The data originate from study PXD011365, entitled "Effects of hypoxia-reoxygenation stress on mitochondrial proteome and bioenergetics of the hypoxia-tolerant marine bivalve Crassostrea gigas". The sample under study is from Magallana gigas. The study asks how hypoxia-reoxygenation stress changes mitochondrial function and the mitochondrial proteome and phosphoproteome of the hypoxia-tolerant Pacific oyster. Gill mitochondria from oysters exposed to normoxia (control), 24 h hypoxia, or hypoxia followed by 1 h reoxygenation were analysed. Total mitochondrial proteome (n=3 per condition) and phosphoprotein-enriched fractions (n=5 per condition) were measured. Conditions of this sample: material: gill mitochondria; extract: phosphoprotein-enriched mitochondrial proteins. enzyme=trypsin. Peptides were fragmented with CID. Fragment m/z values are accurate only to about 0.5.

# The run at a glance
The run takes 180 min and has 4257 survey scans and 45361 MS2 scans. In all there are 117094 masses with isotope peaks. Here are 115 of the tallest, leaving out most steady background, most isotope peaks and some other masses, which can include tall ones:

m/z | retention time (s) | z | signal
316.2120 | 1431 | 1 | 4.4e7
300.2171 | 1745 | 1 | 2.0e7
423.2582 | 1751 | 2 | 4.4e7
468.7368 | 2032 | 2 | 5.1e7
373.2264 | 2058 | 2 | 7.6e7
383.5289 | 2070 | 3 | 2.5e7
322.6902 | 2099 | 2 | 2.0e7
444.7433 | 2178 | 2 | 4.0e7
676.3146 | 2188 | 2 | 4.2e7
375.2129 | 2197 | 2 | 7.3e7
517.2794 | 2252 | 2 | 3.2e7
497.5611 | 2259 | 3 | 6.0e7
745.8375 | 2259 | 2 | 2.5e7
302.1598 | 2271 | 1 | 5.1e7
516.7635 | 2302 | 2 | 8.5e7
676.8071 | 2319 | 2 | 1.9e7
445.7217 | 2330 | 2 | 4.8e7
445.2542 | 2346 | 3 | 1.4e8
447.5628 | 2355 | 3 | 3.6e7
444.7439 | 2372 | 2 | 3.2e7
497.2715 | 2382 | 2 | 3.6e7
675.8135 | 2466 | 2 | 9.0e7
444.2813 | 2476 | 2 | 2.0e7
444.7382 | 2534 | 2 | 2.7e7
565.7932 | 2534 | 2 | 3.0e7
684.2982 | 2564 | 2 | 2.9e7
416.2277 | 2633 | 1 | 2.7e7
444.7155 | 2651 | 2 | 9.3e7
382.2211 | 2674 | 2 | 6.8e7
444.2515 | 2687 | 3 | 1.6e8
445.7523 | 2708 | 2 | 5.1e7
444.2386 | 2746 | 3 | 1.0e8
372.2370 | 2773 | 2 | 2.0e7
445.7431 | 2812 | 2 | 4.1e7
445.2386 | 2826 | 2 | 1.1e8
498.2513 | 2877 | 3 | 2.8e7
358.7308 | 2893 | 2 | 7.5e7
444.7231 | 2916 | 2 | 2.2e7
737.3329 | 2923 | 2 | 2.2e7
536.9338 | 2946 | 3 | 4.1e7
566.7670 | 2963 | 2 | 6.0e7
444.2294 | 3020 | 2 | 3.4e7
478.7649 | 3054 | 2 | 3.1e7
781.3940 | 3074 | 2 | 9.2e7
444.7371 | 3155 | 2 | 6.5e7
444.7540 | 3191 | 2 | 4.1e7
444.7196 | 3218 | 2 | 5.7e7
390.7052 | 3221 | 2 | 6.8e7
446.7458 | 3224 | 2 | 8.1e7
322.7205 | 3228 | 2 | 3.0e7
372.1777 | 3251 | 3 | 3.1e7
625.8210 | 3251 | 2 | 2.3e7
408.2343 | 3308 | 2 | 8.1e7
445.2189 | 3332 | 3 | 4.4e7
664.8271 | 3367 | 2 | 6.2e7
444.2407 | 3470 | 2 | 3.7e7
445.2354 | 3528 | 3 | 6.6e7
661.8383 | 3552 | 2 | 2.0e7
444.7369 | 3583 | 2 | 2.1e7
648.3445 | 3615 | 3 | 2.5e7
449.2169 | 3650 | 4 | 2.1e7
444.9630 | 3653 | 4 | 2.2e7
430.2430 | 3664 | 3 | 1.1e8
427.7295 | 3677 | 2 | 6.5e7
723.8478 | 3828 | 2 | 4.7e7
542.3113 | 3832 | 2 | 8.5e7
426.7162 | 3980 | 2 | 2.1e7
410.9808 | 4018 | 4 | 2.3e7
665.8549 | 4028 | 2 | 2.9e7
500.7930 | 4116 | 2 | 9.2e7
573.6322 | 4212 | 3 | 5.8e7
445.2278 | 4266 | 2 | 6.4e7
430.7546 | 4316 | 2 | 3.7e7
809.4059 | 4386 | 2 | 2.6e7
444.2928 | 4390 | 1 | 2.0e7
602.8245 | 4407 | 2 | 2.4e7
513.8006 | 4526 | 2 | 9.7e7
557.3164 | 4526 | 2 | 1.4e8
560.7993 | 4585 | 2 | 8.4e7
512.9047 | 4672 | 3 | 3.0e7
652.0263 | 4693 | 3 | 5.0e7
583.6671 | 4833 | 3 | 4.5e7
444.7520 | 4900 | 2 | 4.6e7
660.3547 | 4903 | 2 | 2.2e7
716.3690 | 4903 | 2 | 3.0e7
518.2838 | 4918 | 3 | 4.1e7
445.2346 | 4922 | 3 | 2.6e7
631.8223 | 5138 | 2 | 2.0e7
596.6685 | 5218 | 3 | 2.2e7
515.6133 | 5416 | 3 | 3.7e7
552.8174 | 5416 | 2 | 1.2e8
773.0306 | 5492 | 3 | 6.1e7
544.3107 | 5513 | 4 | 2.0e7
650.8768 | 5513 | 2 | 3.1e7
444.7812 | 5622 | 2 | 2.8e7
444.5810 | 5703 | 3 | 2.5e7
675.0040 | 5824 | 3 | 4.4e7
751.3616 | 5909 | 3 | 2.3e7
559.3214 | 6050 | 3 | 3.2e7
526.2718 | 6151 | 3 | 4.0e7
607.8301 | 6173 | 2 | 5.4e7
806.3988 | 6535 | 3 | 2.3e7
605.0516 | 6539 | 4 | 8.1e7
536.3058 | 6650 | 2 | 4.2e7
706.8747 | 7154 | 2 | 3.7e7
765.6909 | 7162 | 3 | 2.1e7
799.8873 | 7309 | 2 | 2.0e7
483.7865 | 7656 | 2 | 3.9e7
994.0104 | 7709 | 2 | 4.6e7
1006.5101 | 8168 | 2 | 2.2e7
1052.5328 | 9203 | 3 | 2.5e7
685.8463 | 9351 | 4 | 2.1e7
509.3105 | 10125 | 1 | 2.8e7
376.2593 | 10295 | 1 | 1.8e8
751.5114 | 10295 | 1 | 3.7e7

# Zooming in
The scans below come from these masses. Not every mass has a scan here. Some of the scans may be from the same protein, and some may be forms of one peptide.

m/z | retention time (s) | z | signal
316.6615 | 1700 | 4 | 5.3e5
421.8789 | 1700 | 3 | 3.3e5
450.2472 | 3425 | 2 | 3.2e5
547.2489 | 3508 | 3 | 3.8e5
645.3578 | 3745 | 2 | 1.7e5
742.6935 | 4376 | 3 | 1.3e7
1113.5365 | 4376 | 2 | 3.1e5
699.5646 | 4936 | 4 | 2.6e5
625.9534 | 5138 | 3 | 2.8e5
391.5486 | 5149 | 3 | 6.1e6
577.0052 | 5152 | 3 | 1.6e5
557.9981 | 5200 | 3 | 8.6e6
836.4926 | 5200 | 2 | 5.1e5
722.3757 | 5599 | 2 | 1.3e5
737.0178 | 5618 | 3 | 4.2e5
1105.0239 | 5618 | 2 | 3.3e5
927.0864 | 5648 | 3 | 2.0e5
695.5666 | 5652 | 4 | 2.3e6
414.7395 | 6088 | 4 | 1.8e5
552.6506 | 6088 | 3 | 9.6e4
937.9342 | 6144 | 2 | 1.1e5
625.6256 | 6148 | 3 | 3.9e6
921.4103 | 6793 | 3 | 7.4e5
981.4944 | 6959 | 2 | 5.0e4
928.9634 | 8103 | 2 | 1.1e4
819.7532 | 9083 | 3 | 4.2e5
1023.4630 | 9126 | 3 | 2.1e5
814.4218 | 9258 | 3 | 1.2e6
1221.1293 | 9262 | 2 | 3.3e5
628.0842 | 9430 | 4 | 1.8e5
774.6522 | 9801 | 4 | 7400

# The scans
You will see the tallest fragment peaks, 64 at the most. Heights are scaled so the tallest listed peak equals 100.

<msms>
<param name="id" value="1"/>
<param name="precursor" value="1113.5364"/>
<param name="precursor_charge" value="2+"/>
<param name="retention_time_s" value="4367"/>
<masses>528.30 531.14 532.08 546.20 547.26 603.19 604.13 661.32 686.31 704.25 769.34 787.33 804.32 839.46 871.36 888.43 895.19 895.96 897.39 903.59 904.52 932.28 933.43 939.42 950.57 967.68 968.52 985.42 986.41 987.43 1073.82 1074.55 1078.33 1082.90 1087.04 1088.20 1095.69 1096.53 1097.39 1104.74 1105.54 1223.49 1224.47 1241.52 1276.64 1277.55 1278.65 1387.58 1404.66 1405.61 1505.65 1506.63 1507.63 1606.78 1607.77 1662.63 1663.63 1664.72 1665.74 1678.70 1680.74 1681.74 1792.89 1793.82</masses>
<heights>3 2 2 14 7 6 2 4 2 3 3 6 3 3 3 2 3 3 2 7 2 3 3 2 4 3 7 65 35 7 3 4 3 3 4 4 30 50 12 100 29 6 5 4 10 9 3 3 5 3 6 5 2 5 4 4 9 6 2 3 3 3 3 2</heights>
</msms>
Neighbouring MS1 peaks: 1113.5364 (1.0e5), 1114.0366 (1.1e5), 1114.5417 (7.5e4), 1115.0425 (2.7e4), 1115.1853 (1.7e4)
Best hit: QYEQATTQYKPNIDELER
Confidence: 99%
Runners-up: n/a
From: Alpha-actinin, sarcomeric (CGI_10003110, K1RH58, Magallana gigas)
Matched peaks: y4 at 546.20; y5 at 661.32; y7 at 888.43; y8 at 985.42; y10 at 1276.64; y11 at 1404.66; y12 at 1505.65; y13 at 1606.78; y14^2 at 839.46; y15^2 at 903.59; b10 at 1241.52; b14 at 1680.74; y4-H2O at 528.30; y7-NH3 at 871.36; y9-NH3 at 1096.53; y11-NH3 at 1387.58; b4-H2O at 531.14; b4-NH3 at 532.08; b5-NH3 at 603.19; b6-NH3 at 704.25; b7-H2O at 804.32; b8-H2O at 932.28; b10-H2O at 1223.49; b14-H2O at 1662.63; b14-NH3 at 1663.63; precursor-H2O^2 at 1104.74; y4 iso1 at 547.26; b5-NH3 iso1 at 604.13; y8 iso1 at 986.41; y9-NH3 iso1 at 1097.39; y10 iso1 at 1277.55; y11 iso1 at 1405.61; y12 iso1 at 1506.63; y13 iso1 at 1607.77; b14-NH3 iso1 at 1664.72; b14 iso1 at 1681.74

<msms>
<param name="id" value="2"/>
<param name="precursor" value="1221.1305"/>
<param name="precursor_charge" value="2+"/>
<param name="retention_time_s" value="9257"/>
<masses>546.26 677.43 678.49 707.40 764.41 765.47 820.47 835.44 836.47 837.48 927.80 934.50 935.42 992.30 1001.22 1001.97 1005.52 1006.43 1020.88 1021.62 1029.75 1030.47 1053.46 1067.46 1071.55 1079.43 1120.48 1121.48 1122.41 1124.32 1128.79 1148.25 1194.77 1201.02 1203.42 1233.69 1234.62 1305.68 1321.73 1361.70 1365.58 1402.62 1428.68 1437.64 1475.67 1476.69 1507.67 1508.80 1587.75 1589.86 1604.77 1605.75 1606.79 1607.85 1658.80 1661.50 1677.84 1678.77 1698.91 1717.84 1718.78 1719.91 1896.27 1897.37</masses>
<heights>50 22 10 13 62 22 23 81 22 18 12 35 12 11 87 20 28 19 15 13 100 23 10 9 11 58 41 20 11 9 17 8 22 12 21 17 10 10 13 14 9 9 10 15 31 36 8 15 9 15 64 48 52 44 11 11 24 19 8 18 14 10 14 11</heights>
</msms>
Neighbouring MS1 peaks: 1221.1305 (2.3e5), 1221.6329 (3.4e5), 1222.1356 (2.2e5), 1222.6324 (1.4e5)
Best hit: ANVVGPWIENQLDAVASMGIQTK
Confidence: 99%
Runners-up: n/a
From: Alpha-actinin, sarcomeric (CGI_10003110, K1RH58, Magallana gigas)
Matched peaks: y5 at 546.26; y6 at 677.43; y7 at 764.41; y8 at 835.44; y9 at 934.50; y10 at 1005.52; y11 at 1120.48; y12 at 1233.69; y13 at 1361.70; y14 at 1475.67; y15 at 1604.77; y16 at 1717.84; y18^2 at 1001.22; y19^2 at 1029.75; y20^2 at 1079.43; y21^2 at 1128.79; b8 at 837.48; b12 at 1321.73; b14 at 1507.67; b15 at 1606.79; b16 at 1677.84; y15-NH3 at 1587.75; b7-NH3 at 707.40; b8-NH3 at 820.47; b15-NH3 at 1589.86; y6 iso1 at 678.49; y7 iso1 at 765.47; y8 iso1 at 836.47; y9 iso1 at 935.42; y10 iso1 at 1006.43; y11 iso1 at 1121.48; y12 iso1 at 1234.62; y14 iso1 at 1476.69; y15 iso1 at 1605.75; b15 iso1 at 1607.85; b16 iso1 at 1678.77; y16 iso1 at 1718.78

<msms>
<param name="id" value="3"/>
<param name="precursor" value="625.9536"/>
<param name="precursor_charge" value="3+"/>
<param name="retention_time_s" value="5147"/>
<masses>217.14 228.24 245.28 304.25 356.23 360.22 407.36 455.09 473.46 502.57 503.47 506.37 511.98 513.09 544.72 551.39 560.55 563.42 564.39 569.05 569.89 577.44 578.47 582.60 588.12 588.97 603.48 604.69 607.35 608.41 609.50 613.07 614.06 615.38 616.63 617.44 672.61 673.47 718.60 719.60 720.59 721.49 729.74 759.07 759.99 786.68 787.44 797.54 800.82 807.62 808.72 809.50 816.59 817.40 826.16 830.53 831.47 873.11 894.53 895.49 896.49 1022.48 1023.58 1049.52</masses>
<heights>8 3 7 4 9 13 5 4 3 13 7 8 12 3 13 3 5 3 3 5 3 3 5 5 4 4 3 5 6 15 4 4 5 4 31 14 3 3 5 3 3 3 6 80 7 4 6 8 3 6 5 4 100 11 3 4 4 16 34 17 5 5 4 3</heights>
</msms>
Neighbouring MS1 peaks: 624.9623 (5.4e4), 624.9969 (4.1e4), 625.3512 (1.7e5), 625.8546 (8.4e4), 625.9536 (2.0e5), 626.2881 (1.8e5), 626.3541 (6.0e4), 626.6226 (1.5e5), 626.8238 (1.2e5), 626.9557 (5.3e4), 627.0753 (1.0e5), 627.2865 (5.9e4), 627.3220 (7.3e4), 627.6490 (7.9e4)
Best hit: MLDPEDMVN(deam)SVKPDER
Confidence: 85%
Runners-up: n/a
From: Alpha-actinin, sarcomeric (CGI_10003110, K1RH58, Magallana gigas)
Matched peaks: y2 at 304.25; y7 at 830.53; y8^2 at 473.46; y13^2 at 759.07; y13^3 at 506.37; y14^2 at 816.59; y14^3 at 544.72; y15^2 at 873.11; b2 at 245.28; b3 at 360.22; b11^2 at 616.63; a2 at 217.14

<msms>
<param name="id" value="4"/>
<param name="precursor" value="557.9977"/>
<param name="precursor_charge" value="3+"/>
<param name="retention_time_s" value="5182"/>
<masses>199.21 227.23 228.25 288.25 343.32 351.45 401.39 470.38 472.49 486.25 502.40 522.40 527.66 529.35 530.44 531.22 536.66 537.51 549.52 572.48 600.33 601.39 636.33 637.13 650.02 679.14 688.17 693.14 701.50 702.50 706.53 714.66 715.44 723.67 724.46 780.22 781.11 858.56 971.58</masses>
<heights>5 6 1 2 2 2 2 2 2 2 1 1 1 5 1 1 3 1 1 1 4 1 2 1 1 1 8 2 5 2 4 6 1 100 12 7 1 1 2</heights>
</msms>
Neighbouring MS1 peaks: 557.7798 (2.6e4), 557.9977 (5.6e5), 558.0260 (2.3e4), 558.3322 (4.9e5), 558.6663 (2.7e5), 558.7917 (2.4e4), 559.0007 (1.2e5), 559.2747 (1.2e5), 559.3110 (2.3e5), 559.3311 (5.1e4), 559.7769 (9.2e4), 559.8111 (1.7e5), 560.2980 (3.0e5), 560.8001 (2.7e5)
Best hit: ILAGDKPYITAQILR
Confidence: 99%
Runners-up: n/a
From: Alpha-actinin, sarcomeric (CGI_10003110, K1RH58, Magallana gigas)
Matched peaks: y3 at 401.39; y4 at 529.35; y5 at 600.33; y6 at 701.50; y12^2 at 688.17; y13^2 at 723.67; y14^2 at 780.22; b2 at 227.23; b5 at 470.38; b8 at 858.56; b9 at 971.58; b12^2 at 636.33; b13^2 at 693.14; y13-H2O^2 at 714.66; a2 at 199.21; y4 iso1 at 530.44; y5 iso1 at 601.39; y6 iso1 at 702.50

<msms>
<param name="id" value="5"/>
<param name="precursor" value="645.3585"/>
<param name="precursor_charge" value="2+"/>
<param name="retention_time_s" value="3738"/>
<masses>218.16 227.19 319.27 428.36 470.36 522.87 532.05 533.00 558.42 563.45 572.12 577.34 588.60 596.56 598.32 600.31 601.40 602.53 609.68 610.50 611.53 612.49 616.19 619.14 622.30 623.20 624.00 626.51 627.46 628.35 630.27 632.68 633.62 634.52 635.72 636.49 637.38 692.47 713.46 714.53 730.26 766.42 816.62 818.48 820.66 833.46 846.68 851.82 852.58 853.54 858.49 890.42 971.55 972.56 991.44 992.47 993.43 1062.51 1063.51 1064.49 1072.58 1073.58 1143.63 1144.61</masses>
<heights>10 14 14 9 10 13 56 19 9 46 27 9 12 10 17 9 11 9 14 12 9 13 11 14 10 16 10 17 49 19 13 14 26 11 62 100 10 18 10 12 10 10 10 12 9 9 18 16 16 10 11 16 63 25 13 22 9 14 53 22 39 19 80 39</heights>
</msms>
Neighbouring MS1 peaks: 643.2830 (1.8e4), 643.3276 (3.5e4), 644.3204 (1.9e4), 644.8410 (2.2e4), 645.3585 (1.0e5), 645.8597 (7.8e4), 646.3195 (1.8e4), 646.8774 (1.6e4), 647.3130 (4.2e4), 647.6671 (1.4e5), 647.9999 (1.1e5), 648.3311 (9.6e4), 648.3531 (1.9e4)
Against scan 4, this peptide measures about 382.27 Da lighter. Shared peaks include that scan's b2, b5, b8 and b9. Shifted by that mass: scan 4's y5 to 218.16 (y2 here), y6 to 319.27 (y3 here).
Best hit: ILAGDKPYITAQ
Confidence: 99%
Runners-up: n/a
From: Alpha-actinin, sarcomeric (CGI_10003110, K1RH58, Magallana gigas)
Matched peaks: y2 at 218.16; y3 at 319.27; y6 at 692.47; y9 at 992.47; y10 at 1063.51; b2 at 227.19; b5 at 470.36; b6 at 598.32; b8 at 858.49; b9 at 971.55; b10 at 1072.58; b11 at 1143.63; precursor-H2O^2 at 636.49; b9 iso1 at 972.56; y9 iso1 at 993.43; y10 iso1 at 1064.49; b10 iso1 at 1073.58; b11 iso1 at 1144.61

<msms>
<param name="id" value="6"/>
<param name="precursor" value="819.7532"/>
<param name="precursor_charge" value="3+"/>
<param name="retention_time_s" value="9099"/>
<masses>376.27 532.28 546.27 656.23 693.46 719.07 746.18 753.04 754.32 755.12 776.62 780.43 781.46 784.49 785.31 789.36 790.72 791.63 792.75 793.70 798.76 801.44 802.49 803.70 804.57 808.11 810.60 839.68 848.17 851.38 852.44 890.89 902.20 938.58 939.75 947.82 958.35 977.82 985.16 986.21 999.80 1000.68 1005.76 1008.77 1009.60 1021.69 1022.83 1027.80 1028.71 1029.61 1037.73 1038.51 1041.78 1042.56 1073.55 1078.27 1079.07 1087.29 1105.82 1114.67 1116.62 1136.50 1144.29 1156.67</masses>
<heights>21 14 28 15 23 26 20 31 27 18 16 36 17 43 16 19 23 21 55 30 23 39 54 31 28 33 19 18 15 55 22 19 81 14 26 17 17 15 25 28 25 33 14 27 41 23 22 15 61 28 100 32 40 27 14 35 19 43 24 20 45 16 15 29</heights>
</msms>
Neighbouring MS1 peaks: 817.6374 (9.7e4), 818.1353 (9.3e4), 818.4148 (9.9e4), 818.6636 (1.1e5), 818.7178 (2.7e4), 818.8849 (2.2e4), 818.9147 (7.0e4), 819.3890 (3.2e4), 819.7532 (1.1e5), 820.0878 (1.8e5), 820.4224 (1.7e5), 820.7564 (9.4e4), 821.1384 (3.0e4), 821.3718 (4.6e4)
Against scan 2, the neutral mass is about 15.99 Da heavier. Recurring here: that scan's y5. Moved by the same mass, divided by the ion's charge: scan 2's y6 to 693.46, y7 to 780.43, y8 to 851.38, y10 to 1021.69, y19^2 to 1037.73.
Best hit: ANVVGPWIENQLDAVASM(ox)GIQTK
Confidence: 99%
Runners-up: n/a
From: Alpha-actinin, sarcomeric (CGI_10003110, K1RH58, Magallana gigas)
Matched peaks: y3 at 376.27; y5 at 546.27; y6 at 693.46; y7 at 780.43; y8 at 851.38; y10 at 1021.69; y19^2 at 1037.73; y20^2 at 1087.29; b13^2 at 719.07; b14^2 at 754.32; b16^2 at 839.68; b19^2 at 985.16; b20^2 at 1041.78; b21^2 at 1105.82; y11 or y21^2 at 1136.50; y7 iso1 at 781.46; y8 iso1 at 852.44

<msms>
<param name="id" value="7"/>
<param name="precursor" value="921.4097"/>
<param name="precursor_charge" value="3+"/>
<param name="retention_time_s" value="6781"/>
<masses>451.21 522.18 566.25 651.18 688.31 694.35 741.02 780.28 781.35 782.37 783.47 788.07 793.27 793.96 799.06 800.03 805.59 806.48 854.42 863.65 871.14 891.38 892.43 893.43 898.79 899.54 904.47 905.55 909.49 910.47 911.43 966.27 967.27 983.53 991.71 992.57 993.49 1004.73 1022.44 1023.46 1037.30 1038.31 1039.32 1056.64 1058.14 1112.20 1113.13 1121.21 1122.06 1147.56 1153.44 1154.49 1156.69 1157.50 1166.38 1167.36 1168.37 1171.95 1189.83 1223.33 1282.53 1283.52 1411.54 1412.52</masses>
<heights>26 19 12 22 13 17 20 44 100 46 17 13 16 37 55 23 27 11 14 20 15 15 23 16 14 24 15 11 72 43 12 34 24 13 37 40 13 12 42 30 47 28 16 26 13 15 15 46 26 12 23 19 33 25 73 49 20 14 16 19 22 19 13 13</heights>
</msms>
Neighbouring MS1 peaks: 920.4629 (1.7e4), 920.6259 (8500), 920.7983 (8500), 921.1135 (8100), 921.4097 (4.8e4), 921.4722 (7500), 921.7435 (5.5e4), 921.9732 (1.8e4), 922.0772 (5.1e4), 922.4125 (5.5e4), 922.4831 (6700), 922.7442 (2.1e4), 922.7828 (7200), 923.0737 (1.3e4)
Best hit: C(pyrocam)QIHEEWAEGKEEMLQSQDYLR
Confidence: 70%
Runners-up: n/a
From: Alpha-actinin, sarcomeric (CGI_10003110, K1RH58, Magallana gigas), if the peptide is right
Matched peaks: y3 at 451.21; y4 at 566.25; y5 at 694.35; y6 at 781.35; y7 at 909.49; y8 at 1022.44; y9 at 1153.44; y10 at 1282.53; y11 at 1411.54; y13^2 at 799.06; y15^2 at 898.79; y17^2 at 1056.64; y18^2 at 1121.21; b4 at 522.18; b5 at 651.18; b6 at 780.28; b7 at 966.27; b8 at 1037.30; b9 at 1166.38; b10 at 1223.33; b12^2 at 741.02; b13^2 at 805.59; b14^2 at 871.14; b19^2 at 1156.69; y7-H2O at 891.38; b19-H2O^2 at 1147.56; y14^2 or b21^3 at 863.65; b16^2 or y16^2 at 991.71; y6 iso1 at 782.37; y7 iso1 at 910.47; b7 iso1 at 967.27; y8 iso1 at 1023.46; b8 iso1 at 1038.31; y9 iso1 at 1154.49; b9 iso1 at 1167.36; y10 iso1 at 1283.52; y11 iso1 at 1412.52

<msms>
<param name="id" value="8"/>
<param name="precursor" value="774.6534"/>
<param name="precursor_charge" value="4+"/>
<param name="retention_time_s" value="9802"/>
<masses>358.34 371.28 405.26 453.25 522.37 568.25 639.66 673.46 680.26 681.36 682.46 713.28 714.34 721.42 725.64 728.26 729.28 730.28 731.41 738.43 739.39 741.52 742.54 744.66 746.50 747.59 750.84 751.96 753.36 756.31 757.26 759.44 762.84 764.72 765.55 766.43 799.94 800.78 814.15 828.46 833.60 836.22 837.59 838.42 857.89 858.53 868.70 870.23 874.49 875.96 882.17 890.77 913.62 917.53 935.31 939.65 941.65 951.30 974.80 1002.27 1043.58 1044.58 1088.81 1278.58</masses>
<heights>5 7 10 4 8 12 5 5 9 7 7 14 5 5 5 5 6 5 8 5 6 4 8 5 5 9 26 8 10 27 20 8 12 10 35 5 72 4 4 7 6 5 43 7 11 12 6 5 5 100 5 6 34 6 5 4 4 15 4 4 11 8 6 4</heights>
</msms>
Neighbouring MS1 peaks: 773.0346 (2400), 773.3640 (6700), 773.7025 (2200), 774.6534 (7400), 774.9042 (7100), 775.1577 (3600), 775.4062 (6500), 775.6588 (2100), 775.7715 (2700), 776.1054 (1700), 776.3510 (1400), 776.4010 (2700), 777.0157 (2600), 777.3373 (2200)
Best hit: EDLLDIFIVHSVEEIQQLLEAHETFK
Confidence: 99%
Runners-up: n/a
From: Alpha-actinin, sarcomeric (CGI_10003110, K1RH58, Magallana gigas)
Matched peaks: y14^2 at 857.89; y17^3 at 680.26; y18^3 at 713.28; y19^3 at 750.84; y20^3 at 799.94; y21^3 at 837.59; y22^3 at 875.96; y23^3 at 913.62; b3 at 358.34; b13^2 at 756.31; b4-H2O at 453.25; b5-H2O at 568.25; b7-H2O at 828.46; y16^2 or y24^3 at 951.30

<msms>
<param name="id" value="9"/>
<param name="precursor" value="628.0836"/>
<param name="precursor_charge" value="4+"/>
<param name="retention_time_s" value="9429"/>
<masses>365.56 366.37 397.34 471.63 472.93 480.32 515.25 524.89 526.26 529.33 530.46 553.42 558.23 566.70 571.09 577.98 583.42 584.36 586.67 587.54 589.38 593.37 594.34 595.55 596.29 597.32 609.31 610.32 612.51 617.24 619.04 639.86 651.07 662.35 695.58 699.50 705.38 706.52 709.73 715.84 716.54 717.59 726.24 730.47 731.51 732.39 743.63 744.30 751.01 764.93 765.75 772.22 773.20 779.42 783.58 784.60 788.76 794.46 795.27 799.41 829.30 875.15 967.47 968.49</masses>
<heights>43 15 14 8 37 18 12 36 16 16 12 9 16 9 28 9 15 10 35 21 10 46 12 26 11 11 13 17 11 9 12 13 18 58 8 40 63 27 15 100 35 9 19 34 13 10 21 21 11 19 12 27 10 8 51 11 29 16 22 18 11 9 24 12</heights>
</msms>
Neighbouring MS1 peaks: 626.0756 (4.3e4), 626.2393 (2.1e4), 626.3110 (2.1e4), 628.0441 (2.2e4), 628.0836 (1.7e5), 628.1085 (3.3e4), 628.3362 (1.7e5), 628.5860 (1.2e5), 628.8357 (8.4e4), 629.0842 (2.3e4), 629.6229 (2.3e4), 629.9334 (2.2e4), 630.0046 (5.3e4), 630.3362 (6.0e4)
Best hit: (pyro)-QGLDEAEKILEKIDTLHLDFAK
Confidence: 99%
Runners-up: n/a
From: Alpha-actinin, sarcomeric (CGI_10003110, K1RH58, Magallana gigas)
Matched peaks: y4 at 480.32; y5 at 593.37; y6 at 730.47; y8^2 at 472.93; y11^2 at 651.07; y13^2 at 772.22; y17^3 at 662.35; y18^3 at 705.38; b5 at 526.26; b6 at 597.32; b9 at 967.47; b14^2 at 783.58; y12^2 or b19^3 at 715.84; b13^2 or b7 at 726.24; y5 iso1 at 594.34; y6 iso1 at 731.51; b9 iso1 at 968.49

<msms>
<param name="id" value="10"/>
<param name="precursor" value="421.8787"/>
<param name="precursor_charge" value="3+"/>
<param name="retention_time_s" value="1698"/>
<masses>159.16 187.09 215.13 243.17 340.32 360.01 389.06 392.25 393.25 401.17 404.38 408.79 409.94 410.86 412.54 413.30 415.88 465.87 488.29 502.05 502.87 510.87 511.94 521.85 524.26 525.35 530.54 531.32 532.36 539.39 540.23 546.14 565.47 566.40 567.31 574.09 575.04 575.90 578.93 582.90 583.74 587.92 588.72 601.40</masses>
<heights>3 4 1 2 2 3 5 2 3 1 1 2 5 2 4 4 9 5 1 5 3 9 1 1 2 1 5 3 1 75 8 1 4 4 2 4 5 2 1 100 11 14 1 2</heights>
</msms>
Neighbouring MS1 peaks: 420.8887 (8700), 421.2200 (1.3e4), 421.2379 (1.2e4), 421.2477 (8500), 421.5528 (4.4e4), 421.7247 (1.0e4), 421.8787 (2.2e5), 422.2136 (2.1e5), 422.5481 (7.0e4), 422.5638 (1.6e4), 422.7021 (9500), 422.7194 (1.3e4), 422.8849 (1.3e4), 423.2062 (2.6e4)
Best hit: VSFNHFDKNR
Confidence: 99%
Runners-up: n/a
From: Alpha-actinin, sarcomeric (CGI_10003110, K1RH58, Magallana gigas)
Matched peaks: y7^2 at 465.87; y8^2 at 539.39; y9^2 at 582.90; b2 at 187.09; a2 at 159.16

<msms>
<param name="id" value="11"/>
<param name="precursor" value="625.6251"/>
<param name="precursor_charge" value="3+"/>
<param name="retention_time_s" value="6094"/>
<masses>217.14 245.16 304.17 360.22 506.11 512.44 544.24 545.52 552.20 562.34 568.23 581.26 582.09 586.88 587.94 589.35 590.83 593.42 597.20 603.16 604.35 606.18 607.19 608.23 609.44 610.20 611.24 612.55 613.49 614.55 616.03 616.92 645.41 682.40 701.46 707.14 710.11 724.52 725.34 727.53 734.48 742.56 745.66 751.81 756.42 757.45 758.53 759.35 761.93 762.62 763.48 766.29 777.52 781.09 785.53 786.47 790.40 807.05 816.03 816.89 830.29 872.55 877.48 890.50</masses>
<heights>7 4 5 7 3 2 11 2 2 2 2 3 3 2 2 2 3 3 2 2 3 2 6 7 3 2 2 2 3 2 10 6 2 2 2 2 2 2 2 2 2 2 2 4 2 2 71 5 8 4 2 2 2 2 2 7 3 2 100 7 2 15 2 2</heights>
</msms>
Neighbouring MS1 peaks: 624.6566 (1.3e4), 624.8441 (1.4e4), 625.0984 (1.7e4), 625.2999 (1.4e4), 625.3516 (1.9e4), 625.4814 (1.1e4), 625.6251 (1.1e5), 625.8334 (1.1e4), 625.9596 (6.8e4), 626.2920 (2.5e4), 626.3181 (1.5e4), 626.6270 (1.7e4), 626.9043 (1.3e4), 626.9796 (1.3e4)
Compared with scan 3, the neutral mass is about 0.99 Da lighter. Shared peaks include scan 3's b2, b3, y2 and y14^3.
Best hit: MLDPEDMVNSVKPDER
Confidence: 99%
Runners-up: n/a
From: Alpha-actinin, sarcomeric (CGI_10003110, K1RH58, Magallana gigas)
Matched peaks: y2 at 304.17; y10^2 at 587.94; y11^2 at 645.41; y13^2 at 758.53; y14^2 at 816.03; y14^3 at 544.24; y15^2 at 872.55; b2 at 245.16; b3 at 360.22; b11^2 at 616.03; b14^2 at 786.47; b5-H2O at 568.23; a2 at 217.14

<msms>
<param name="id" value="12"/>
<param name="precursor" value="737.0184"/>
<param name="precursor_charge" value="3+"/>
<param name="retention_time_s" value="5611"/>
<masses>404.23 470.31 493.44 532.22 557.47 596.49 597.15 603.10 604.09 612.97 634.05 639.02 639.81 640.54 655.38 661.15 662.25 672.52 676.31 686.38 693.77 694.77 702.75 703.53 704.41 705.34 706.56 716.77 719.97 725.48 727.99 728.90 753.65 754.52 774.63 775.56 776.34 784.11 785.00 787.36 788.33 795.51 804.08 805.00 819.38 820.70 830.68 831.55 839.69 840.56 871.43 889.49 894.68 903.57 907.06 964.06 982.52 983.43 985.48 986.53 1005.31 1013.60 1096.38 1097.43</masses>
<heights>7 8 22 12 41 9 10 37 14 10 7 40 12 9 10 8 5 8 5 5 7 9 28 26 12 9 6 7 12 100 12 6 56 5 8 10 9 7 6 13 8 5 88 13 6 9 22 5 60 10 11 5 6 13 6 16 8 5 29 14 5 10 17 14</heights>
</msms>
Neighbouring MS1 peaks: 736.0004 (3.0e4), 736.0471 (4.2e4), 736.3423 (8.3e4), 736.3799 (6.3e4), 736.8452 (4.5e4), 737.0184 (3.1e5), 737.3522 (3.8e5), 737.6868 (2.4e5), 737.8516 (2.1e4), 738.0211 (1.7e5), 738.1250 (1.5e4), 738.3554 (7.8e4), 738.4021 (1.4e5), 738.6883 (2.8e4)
Against scan 1, this peptide measures about 17.02 Da lighter. The peaks in common include scan 1's y8, y14^2 and y15^2.
Best hit: (pyro)-QYEQATTQYKPNIDELER
Confidence: 99%
Runners-up: n/a
From: Alpha-actinin, sarcomeric (CGI_10003110, K1RH58, Magallana gigas)
Matched peaks: y8 at 985.48; y8^2 at 493.44; y9^2 at 557.47; y10^2 at 639.02; y11^2 at 702.75; y12^2 at 753.65; y13^2 at 804.08; y14^2 at 839.69; y15^2 at 903.57; b3 at 404.23; b4 at 532.22; b5 at 603.10; b9 at 1096.38; b10^2 at 612.97; y7-NH3 at 871.43; b6-H2O at 686.38; b7-H2O at 787.36; b5 iso1 at 604.09; y8 iso1 at 986.53; b9 iso1 at 1097.43

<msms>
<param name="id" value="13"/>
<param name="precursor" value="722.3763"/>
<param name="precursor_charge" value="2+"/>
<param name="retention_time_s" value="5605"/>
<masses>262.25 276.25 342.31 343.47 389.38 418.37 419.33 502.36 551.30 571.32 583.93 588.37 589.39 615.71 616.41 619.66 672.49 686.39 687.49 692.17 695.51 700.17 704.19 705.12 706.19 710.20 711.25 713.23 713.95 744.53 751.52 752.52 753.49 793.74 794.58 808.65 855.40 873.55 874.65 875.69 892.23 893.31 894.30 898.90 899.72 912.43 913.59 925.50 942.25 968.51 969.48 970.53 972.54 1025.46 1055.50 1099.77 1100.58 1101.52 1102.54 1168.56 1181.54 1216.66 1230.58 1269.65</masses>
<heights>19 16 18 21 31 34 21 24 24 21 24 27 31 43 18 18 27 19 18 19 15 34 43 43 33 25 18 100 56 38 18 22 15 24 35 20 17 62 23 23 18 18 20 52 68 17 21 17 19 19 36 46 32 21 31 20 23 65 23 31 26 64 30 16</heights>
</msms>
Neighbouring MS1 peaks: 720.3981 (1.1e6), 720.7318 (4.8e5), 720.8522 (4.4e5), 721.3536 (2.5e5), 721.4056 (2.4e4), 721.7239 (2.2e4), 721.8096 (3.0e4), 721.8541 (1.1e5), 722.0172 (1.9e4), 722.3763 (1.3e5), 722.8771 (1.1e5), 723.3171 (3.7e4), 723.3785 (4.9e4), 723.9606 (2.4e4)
Best hit: NIN(deam)EVENQILTR
Confidence: 95%
Runners-up: n/a
From: Alpha-actinin, sarcomeric (CGI_10003110, K1RH58, Magallana gigas)
Matched peaks: y2 at 276.25; y3 at 389.38; y4 at 502.36; y6 at 744.53; y7 at 873.55; y8 at 972.54; y9 at 1101.52; y9^2 at 551.30; y10 at 1216.66; b5 at 571.32; b6 at 700.17; b8 at 942.25; b9 at 1055.50; b10 at 1168.56; b11 at 1269.65; y7-H2O at 855.40; b8-NH3 at 925.50; precursor-H2O^2 at 713.23; y7 iso1 at 874.65; y9 iso1 at 1102.54

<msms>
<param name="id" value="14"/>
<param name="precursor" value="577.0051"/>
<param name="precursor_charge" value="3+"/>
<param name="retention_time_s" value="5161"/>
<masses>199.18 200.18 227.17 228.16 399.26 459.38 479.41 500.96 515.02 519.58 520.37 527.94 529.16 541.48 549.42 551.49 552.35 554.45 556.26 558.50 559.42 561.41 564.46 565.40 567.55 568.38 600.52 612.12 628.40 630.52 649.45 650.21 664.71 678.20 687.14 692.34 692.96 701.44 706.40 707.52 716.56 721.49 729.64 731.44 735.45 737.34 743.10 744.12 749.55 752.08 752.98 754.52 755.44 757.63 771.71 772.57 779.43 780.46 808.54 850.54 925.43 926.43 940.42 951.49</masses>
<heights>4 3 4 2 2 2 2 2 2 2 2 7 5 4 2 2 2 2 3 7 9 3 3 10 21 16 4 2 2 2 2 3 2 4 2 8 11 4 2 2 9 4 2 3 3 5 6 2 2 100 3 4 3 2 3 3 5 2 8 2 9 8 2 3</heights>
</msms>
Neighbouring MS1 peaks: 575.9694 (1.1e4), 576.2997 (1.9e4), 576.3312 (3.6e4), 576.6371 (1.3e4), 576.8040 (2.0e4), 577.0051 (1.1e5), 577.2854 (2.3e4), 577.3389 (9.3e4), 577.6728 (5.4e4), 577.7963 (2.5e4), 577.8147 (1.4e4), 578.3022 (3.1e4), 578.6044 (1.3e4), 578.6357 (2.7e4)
Best hit: ILAGDK(cam)PYITAQILR
Confidence: 25%
Runners-up: ILAGD(cam)KPYITAQILR (prob. 5%)
Too few site-determining ions to place the modification firmly.
From: Alpha-actinin, sarcomeric (CGI_10003110, K1RH58, Magallana gigas), if the peptide is right
Matched peaks, assuming the first: y5 at 600.52; y6 at 701.44; y10^2 at 630.52; y12^2 at 716.56; y13^2 at 752.08; y14^2 at 808.54; b2 at 227.17; b10^2 at 565.40; b13^2 at 721.49; a2 at 199.18

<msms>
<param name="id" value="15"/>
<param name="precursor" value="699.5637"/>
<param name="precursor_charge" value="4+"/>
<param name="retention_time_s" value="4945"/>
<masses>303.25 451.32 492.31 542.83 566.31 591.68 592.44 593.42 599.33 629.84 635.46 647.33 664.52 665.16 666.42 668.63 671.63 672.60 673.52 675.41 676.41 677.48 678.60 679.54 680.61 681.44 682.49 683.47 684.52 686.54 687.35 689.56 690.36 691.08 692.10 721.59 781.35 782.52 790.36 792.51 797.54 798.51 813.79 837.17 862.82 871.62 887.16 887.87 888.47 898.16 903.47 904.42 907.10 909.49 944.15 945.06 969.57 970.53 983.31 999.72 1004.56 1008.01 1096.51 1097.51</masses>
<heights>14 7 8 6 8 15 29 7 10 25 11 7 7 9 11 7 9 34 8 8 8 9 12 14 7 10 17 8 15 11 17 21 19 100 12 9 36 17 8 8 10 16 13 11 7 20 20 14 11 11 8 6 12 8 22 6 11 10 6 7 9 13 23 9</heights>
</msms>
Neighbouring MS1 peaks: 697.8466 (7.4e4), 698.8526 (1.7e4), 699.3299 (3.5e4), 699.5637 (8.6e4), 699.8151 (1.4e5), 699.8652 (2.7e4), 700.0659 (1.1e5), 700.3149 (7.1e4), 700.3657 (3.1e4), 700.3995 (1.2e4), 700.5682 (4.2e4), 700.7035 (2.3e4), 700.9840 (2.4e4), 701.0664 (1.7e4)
Best hit: C(cam)QIHEEWAEGKEEM(ox)LQSQDYLR
Confidence: 99%
Runners-up: n/a
From: Alpha-actinin, sarcomeric (CGI_10003110, K1RH58, Magallana gigas)
Matched peaks: y3 at 451.32; y4 at 566.31; y6 at 781.35; y7 at 909.49; y14^2 at 871.62; y15^2 at 907.10; b7 at 983.31; b7^2 at 492.31; b9^2 at 592.44; b13^2 at 813.79; b15^2 at 944.15; b15^3 at 629.84; b16^2 at 1008.01; b16^3 at 672.60; y8-H2O at 1004.56; y6 iso1 at 782.52

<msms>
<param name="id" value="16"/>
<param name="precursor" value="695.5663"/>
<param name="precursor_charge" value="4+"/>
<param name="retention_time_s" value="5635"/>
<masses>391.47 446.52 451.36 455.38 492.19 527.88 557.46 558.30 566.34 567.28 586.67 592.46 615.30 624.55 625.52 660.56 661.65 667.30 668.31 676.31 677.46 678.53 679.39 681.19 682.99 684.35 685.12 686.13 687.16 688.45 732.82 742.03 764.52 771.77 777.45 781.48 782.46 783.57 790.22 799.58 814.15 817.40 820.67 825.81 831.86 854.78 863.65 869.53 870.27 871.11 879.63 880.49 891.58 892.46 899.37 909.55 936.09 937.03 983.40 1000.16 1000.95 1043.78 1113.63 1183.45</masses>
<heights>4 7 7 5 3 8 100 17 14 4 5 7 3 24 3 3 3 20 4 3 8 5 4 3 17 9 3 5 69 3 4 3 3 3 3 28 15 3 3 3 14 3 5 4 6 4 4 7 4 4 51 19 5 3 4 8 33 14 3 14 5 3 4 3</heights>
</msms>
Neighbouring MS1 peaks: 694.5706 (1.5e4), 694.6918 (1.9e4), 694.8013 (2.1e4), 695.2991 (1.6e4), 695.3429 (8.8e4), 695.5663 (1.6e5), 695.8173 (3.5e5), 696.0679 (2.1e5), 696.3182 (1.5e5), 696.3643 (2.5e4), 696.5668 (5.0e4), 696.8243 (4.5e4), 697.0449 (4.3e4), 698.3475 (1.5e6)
Compared with scan 15, this peptide measures about 15.99 Da lighter. The peaks in common include scan 15's b7, b13^2, y3, y4, y6 and y7. Moved by the same mass, divided by the ion's charge: that scan's b15^2 to 936.09, b15^3 to 624.55, b16^2 to 1000.16, b16^3 to 667.30.
Best hit: C(cam)QIHEEWAEGKEEMLQSQDYLR
Confidence: 99%
Runners-up: n/a
From: Alpha-actinin, sarcomeric (CGI_10003110, K1RH58, Magallana gigas)
Matched peaks: y3 at 451.36; y4 at 566.34; y6 at 781.48; y7 at 909.55; b7 at 983.40; b8^2 at 527.88; b9 at 1183.45; b13^2 at 814.15; b14^2 at 879.63; b15^2 at 936.09; b15^3 at 624.55; b16^2 at 1000.16; b16^3 at 667.30; y4 iso1 at 567.28; y6 iso1 at 782.46

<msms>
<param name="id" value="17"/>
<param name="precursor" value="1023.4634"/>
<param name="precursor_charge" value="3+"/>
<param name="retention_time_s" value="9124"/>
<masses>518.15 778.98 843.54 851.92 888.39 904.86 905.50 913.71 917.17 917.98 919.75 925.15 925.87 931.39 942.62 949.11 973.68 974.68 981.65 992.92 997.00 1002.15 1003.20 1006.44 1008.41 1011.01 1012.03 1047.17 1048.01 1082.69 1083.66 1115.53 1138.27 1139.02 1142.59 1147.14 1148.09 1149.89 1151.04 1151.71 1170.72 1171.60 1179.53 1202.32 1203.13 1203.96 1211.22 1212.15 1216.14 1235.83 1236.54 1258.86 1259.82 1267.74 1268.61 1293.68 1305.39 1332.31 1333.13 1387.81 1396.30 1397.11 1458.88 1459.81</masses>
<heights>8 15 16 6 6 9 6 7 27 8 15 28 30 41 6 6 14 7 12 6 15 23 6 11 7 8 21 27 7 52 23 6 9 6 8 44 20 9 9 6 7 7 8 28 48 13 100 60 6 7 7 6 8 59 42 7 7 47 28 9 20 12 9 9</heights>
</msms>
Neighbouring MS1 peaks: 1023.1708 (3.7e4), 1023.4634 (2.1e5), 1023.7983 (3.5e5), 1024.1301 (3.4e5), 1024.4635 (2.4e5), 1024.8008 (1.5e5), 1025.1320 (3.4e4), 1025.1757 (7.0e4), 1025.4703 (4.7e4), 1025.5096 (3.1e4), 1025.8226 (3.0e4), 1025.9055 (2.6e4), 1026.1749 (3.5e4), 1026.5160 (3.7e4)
Best hit: YNQEIQEAM(ox)IFENHYTQYTMETLR
Confidence: 98%
Runners-up: n/a
From: Alpha-actinin, sarcomeric (CGI_10003110, K1RH58, Magallana gigas)
Matched peaks: y9 at 1142.59; y12^2 at 778.98; y13^2 at 843.54; y14^2 at 917.17; y15^2 at 973.68; y16^2 at 1047.17; y17^2 at 1082.69; y18^2 at 1147.14; y19^2 at 1211.22; y20^2 at 1267.74; y21^2 at 1332.31; y22^2 at 1396.30; y22^3 at 931.39; b7 at 905.50; b10 at 1236.54; y4 or b4-NH3 at 518.15

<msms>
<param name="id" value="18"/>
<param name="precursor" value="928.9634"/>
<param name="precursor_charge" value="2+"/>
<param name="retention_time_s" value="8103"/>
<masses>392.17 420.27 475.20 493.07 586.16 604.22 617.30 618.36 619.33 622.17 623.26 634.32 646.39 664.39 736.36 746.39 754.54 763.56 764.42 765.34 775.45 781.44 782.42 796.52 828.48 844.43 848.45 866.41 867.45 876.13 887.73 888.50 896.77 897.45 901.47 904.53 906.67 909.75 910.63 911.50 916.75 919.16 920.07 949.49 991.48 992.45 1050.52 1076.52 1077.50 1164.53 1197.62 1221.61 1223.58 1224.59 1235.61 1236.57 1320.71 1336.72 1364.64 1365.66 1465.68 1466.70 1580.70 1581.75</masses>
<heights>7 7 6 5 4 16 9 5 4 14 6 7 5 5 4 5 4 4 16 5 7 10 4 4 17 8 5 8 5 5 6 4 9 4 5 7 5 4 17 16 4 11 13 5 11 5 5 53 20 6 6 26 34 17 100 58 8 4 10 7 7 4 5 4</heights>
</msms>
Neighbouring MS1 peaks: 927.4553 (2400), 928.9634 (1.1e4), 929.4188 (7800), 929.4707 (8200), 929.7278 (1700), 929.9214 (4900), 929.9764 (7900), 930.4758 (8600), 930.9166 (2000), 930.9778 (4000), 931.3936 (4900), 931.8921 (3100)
Best hit: GVYSNIFPLGDATEFAR
Confidence: 90%
Runners-up: n/a
From: EF-hand domain-containing protein (A0A8W8LZ91, Magallana gigas)
Matched peaks: y8 at 866.41; y10 at 1076.52; y11 at 1223.58; y12 at 1336.72; b6 at 634.32; b7 at 781.44; b9 at 991.48; y8-H2O at 848.45; b6-NH3 at 617.30; b7-NH3 at 764.42; precursor-H2O^2 at 920.07; b7-NH3 iso1 at 765.34; b7 iso1 at 782.42; y8 iso1 at 867.45; b9 iso1 at 992.45; y10 iso1 at 1077.50; y11 iso1 at 1224.59

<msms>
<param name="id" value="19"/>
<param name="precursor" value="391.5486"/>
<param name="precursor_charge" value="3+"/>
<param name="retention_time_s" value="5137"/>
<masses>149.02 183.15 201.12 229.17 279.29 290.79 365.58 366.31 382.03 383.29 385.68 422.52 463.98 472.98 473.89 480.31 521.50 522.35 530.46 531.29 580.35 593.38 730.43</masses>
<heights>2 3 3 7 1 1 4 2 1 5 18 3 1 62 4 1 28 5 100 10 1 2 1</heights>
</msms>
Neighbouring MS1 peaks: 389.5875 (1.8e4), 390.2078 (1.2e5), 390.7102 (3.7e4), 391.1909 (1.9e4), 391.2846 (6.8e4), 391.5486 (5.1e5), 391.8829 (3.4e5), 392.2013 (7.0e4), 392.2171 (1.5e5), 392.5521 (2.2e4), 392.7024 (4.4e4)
Against scan 9, this peptide measures about 1336.68 Da lighter. Shared peaks include that scan's y4, y5, y6 and y8^2.
Best hit: IDTLHLDFAK
Confidence: 99%
Runners-up: n/a
From: Alpha-actinin, sarcomeric (CGI_10003110, K1RH58, Magallana gigas)
Matched peaks: y3^2 at 183.15; y4 at 480.31; y5 at 593.38; y6 at 730.43; y6^2 at 365.58; y7^2 at 422.52; y8^2 at 472.98; y9^2 at 530.46; b2 at 229.17; b5 at 580.35; y9-H2O^2 at 521.50; precursor-H2O^3 at 385.68

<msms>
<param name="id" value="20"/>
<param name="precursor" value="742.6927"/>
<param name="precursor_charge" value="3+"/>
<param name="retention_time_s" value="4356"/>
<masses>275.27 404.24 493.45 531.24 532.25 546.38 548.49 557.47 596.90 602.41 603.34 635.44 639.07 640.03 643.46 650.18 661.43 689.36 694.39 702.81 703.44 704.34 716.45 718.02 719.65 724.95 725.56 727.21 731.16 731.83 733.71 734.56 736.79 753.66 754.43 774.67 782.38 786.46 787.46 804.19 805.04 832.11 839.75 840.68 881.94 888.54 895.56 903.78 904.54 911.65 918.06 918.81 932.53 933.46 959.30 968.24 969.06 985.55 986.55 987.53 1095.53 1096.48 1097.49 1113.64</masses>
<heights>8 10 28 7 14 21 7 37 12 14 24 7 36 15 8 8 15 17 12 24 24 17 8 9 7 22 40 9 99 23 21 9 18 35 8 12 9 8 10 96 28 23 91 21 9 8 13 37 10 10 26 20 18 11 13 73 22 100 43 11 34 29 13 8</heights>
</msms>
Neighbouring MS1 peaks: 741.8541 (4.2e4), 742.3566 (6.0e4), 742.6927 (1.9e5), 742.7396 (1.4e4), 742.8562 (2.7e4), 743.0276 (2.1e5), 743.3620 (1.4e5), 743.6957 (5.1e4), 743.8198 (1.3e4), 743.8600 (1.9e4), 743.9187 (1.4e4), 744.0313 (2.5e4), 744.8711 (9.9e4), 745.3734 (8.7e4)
Same neutral mass as scan 1, at another charge and at about the same time. Recurring here: that scan's y4, y5, y7, y8, y14^2 and y15^2.
Best hit: QYEQATTQYKPNIDELER
Confidence: 99%
Runners-up: n/a
From: Alpha-actinin, sarcomeric (CGI_10003110, K1RH58, Magallana gigas)
Matched peaks: y4 at 546.38; y5 at 661.43; y7 at 888.54; y8 at 985.55; y8^2 at 493.45; y9 at 1113.64; y10^2 at 639.07; y11^2 at 702.81; y12^2 at 753.66; y13^2 at 804.19; y14^2 at 839.75; y15^2 at 903.78; y16^2 at 968.24; b12^2 at 727.21; b3-NH3 at 404.24; b4-H2O at 531.24; b4-NH3 at 532.25; b12-H2O^2 at 718.02; b14-H2O^2 at 832.11; y9^2 or b9^2 at 557.47; precursor-H2O^3 at 736.79; y8 iso1 at 986.55

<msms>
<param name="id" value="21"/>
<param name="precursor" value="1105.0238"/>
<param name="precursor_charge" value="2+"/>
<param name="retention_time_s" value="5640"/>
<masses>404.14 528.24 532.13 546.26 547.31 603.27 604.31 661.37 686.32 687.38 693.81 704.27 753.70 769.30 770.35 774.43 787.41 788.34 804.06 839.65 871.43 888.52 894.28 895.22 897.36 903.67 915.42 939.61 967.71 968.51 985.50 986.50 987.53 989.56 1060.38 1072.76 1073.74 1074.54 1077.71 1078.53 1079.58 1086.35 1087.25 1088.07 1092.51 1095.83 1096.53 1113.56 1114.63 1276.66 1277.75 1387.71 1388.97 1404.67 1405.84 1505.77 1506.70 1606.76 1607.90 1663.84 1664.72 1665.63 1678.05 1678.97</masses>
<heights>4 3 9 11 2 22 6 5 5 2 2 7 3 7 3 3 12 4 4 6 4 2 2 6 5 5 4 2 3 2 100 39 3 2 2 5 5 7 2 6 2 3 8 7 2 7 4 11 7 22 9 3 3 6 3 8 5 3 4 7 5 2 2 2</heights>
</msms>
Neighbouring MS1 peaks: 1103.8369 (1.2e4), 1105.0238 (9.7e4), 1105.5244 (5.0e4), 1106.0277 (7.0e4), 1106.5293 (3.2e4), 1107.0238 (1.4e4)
Same neutral mass as scan 12, at another charge and at about the same time. Recurring here: that scan's b3, b4, b5, y8 and y13^2.
Best hit: (pyro)-QYEQATTQYKPNIDELER
Confidence: 99%
Runners-up: n/a
From: Alpha-actinin, sarcomeric (CGI_10003110, K1RH58, Magallana gigas)
Matched peaks: y4 at 546.26; y5 at 661.37; y6 at 774.43; y7 at 888.52; y8 at 985.50; y9 at 1113.56; y10 at 1276.66; y11 at 1404.67; y12 at 1505.77; y13 at 1606.76; y13^2 at 804.06; b3 at 404.14; b4 at 532.13; b5 at 603.27; b6 at 704.27; b14 at 1663.84; y4-H2O at 528.24; y7-NH3 at 871.43; y11-NH3 at 1387.71; b6-H2O at 686.32; b7-H2O at 787.41; b8-H2O at 915.42; b9-H2O at 1078.53; y4 iso1 at 547.31; b5 iso1 at 604.31; y8 iso1 at 986.50; b9-H2O iso1 at 1079.58; y9 iso1 at 1114.63; y10 iso1 at 1277.75; y11 iso1 at 1405.84; y12 iso1 at 1506.70; y13 iso1 at 1607.90; b14 iso1 at 1664.72

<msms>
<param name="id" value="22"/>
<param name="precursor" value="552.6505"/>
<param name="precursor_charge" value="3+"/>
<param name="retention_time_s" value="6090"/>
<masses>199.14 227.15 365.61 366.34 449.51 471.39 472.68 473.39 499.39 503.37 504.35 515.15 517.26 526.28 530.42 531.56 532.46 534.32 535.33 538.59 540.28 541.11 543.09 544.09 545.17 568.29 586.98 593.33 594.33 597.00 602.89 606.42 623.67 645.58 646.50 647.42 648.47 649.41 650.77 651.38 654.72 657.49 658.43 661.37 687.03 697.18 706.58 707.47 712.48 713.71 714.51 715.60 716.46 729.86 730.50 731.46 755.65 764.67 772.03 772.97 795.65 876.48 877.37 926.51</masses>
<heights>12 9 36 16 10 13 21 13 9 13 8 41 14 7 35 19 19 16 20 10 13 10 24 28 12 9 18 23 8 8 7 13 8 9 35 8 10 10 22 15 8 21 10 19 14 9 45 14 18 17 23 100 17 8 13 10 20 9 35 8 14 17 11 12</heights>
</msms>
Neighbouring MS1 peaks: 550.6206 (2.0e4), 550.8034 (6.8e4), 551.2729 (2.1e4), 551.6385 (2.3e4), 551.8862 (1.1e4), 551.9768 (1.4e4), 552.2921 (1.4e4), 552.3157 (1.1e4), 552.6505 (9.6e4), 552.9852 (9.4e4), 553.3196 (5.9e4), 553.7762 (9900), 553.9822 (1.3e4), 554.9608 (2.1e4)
Compared with scan 19, the neutral mass is about 483.31 Da heavier. The peaks in common include that scan's y5, y6 and y9^2. Shifted by that mass: that scan's b2 to 712.48 (b6 here).
Best hit: ILEKIDTLHLDFAK
Confidence: 99%
Runners-up: n/a
From: Alpha-actinin, sarcomeric (CGI_10003110, K1RH58, Magallana gigas)
Matched peaks: y5 at 593.33; y6 at 730.50; y9^2 at 530.42; y10^2 at 586.98; y12^2 at 715.60; y13^2 at 772.03; y13^3 at 515.15; b2 at 227.15; b6 at 712.48; b8 at 926.51; b11^2 at 646.50; b13^2 at 755.65; y12-H2O^2 at 706.58; a2 at 199.14; y6^2 or y3 at 365.61; y5 iso1 at 594.33

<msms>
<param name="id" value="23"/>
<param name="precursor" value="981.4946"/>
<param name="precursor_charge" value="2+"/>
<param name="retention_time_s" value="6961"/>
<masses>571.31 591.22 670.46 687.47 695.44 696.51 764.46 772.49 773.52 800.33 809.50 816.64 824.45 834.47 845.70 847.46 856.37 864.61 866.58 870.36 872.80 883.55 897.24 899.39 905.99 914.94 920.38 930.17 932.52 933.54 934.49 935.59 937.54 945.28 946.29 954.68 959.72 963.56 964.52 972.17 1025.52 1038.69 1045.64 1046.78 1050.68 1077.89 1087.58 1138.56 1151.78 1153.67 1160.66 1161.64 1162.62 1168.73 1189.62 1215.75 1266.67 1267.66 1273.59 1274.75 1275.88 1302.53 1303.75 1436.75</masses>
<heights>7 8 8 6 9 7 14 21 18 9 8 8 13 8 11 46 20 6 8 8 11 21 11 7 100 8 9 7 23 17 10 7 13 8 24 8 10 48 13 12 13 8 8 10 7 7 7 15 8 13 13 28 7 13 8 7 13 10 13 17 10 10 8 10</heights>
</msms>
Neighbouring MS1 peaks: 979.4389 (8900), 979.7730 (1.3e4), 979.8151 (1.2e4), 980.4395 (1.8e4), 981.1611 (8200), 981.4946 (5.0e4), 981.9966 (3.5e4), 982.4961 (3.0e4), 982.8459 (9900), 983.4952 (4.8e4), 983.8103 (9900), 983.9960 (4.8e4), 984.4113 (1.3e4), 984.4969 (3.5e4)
Best hit: LANQVGLQLTDNPYTTVD
Confidence: 90%
Runners-up: n/a
From: Alpha-actinin, sarcomeric (CGI_10003110, K1RH58, Magallana gigas)
Matched peaks: y6 at 695.44; y7 at 809.50; y9 at 1025.52; y10 at 1138.56; y11 at 1266.67; y13 at 1436.75; b8 at 824.45; b9 at 937.54; b10 at 1038.69; b11 at 1153.67

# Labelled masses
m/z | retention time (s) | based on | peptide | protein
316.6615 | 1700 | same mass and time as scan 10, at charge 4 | VSFNHFDKNR | Alpha-actinin, sarcomeric (K1RH58)
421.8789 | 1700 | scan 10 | VSFNHFDKNR | Alpha-actinin, sarcomeric (K1RH58)
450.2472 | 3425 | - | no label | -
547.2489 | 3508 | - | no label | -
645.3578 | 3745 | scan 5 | ILAGDKPYITAQ | Alpha-actinin, sarcomeric (K1RH58)
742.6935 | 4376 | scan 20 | QYEQATTQYKPNIDELER | Alpha-actinin, sarcomeric (K1RH58)
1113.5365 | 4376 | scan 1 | QYEQATTQYKPNIDELER | Alpha-actinin, sarcomeric (K1RH58)
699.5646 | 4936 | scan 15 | C(cam)QIHEEWAEGKEEM(ox)LQSQDYLR | Alpha-actinin, sarcomeric (K1RH58)
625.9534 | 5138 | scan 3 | MLDPEDMVN(deam)SVKPDER | Alpha-actinin, sarcomeric (K1RH58)
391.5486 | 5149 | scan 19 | IDTLHLDFAK | Alpha-actinin, sarcomeric (K1RH58)
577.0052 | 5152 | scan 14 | ILAGDK(cam)PYITAQILR (only a guess) | Alpha-actinin, sarcomeric (K1RH58), if the peptide is right
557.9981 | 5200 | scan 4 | ILAGDKPYITAQILR | Alpha-actinin, sarcomeric (K1RH58)
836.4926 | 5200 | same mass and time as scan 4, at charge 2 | ILAGDKPYITAQILR | Alpha-actinin, sarcomeric (K1RH58)
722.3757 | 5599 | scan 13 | NIN(deam)EVENQILTR | Alpha-actinin, sarcomeric (K1RH58)
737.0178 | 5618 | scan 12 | (pyro)-QYEQATTQYKPNIDELER | Alpha-actinin, sarcomeric (K1RH58)
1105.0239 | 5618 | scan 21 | (pyro)-QYEQATTQYKPNIDELER | Alpha-actinin, sarcomeric (K1RH58)
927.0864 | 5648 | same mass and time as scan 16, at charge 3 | C(cam)QIHEEWAEGKEEMLQSQDYLR | Alpha-actinin, sarcomeric (K1RH58)
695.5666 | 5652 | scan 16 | C(cam)QIHEEWAEGKEEMLQSQDYLR | Alpha-actinin, sarcomeric (K1RH58)
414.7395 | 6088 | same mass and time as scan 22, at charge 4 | ILEKIDTLHLDFAK | Alpha-actinin, sarcomeric (K1RH58)
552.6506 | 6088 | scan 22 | ILEKIDTLHLDFAK | Alpha-actinin, sarcomeric (K1RH58)
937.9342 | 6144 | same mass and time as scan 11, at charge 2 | MLDPEDMVNSVKPDER | Alpha-actinin, sarcomeric (K1RH58)
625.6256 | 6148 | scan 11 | MLDPEDMVNSVKPDER | Alpha-actinin, sarcomeric (K1RH58)
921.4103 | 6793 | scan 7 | C(pyrocam)QIHEEWAEGKEEMLQSQDYLR (uncertain) | Alpha-actinin, sarcomeric (K1RH58), if the peptide is right
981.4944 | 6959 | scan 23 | LANQVGLQLTDNPYTTVD | Alpha-actinin, sarcomeric (K1RH58)
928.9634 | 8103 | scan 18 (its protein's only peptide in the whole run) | GVYSNIFPLGDATEFAR | EF-hand domain-containing protein (A0A8W8LZ91) (rests on one peptide)
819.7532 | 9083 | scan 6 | ANVVGPWIENQLDAVASM(ox)GIQTK | Alpha-actinin, sarcomeric (K1RH58)
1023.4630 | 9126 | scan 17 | YNQEIQEAM(ox)IFENHYTQYTMETLR | Alpha-actinin, sarcomeric (K1RH58)
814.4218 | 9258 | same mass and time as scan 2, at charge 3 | ANVVGPWIENQLDAVASMGIQTK | Alpha-actinin, sarcomeric (K1RH58)
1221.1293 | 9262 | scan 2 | ANVVGPWIENQLDAVASMGIQTK | Alpha-actinin, sarcomeric (K1RH58)
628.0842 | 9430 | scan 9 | (pyro)-QGLDEAEKILEKIDTLHLDFAK | Alpha-actinin, sarcomeric (K1RH58)
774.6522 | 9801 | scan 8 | EDLLDIFIVHSVEEIQQLLEAHETFK | Alpha-actinin, sarcomeric (K1RH58)

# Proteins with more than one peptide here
- Scans 1, 2, 3, 4, 5, 6, 8, 9, 10, 11, 12, 13, 15, 16, 17, 19, 20, 21, 22 and 23: 14 peptides of Alpha-actinin, sarcomeric (CGI_10003110, K1RH58, Magallana gigas). These scans cover residues 210-225, 392-413, 484-505, 519-544, 567-584, 627-649, 661-702, 715-726, 741-750 and 823-837 of its 880 residues. Scans 7 and 14 may belong here too.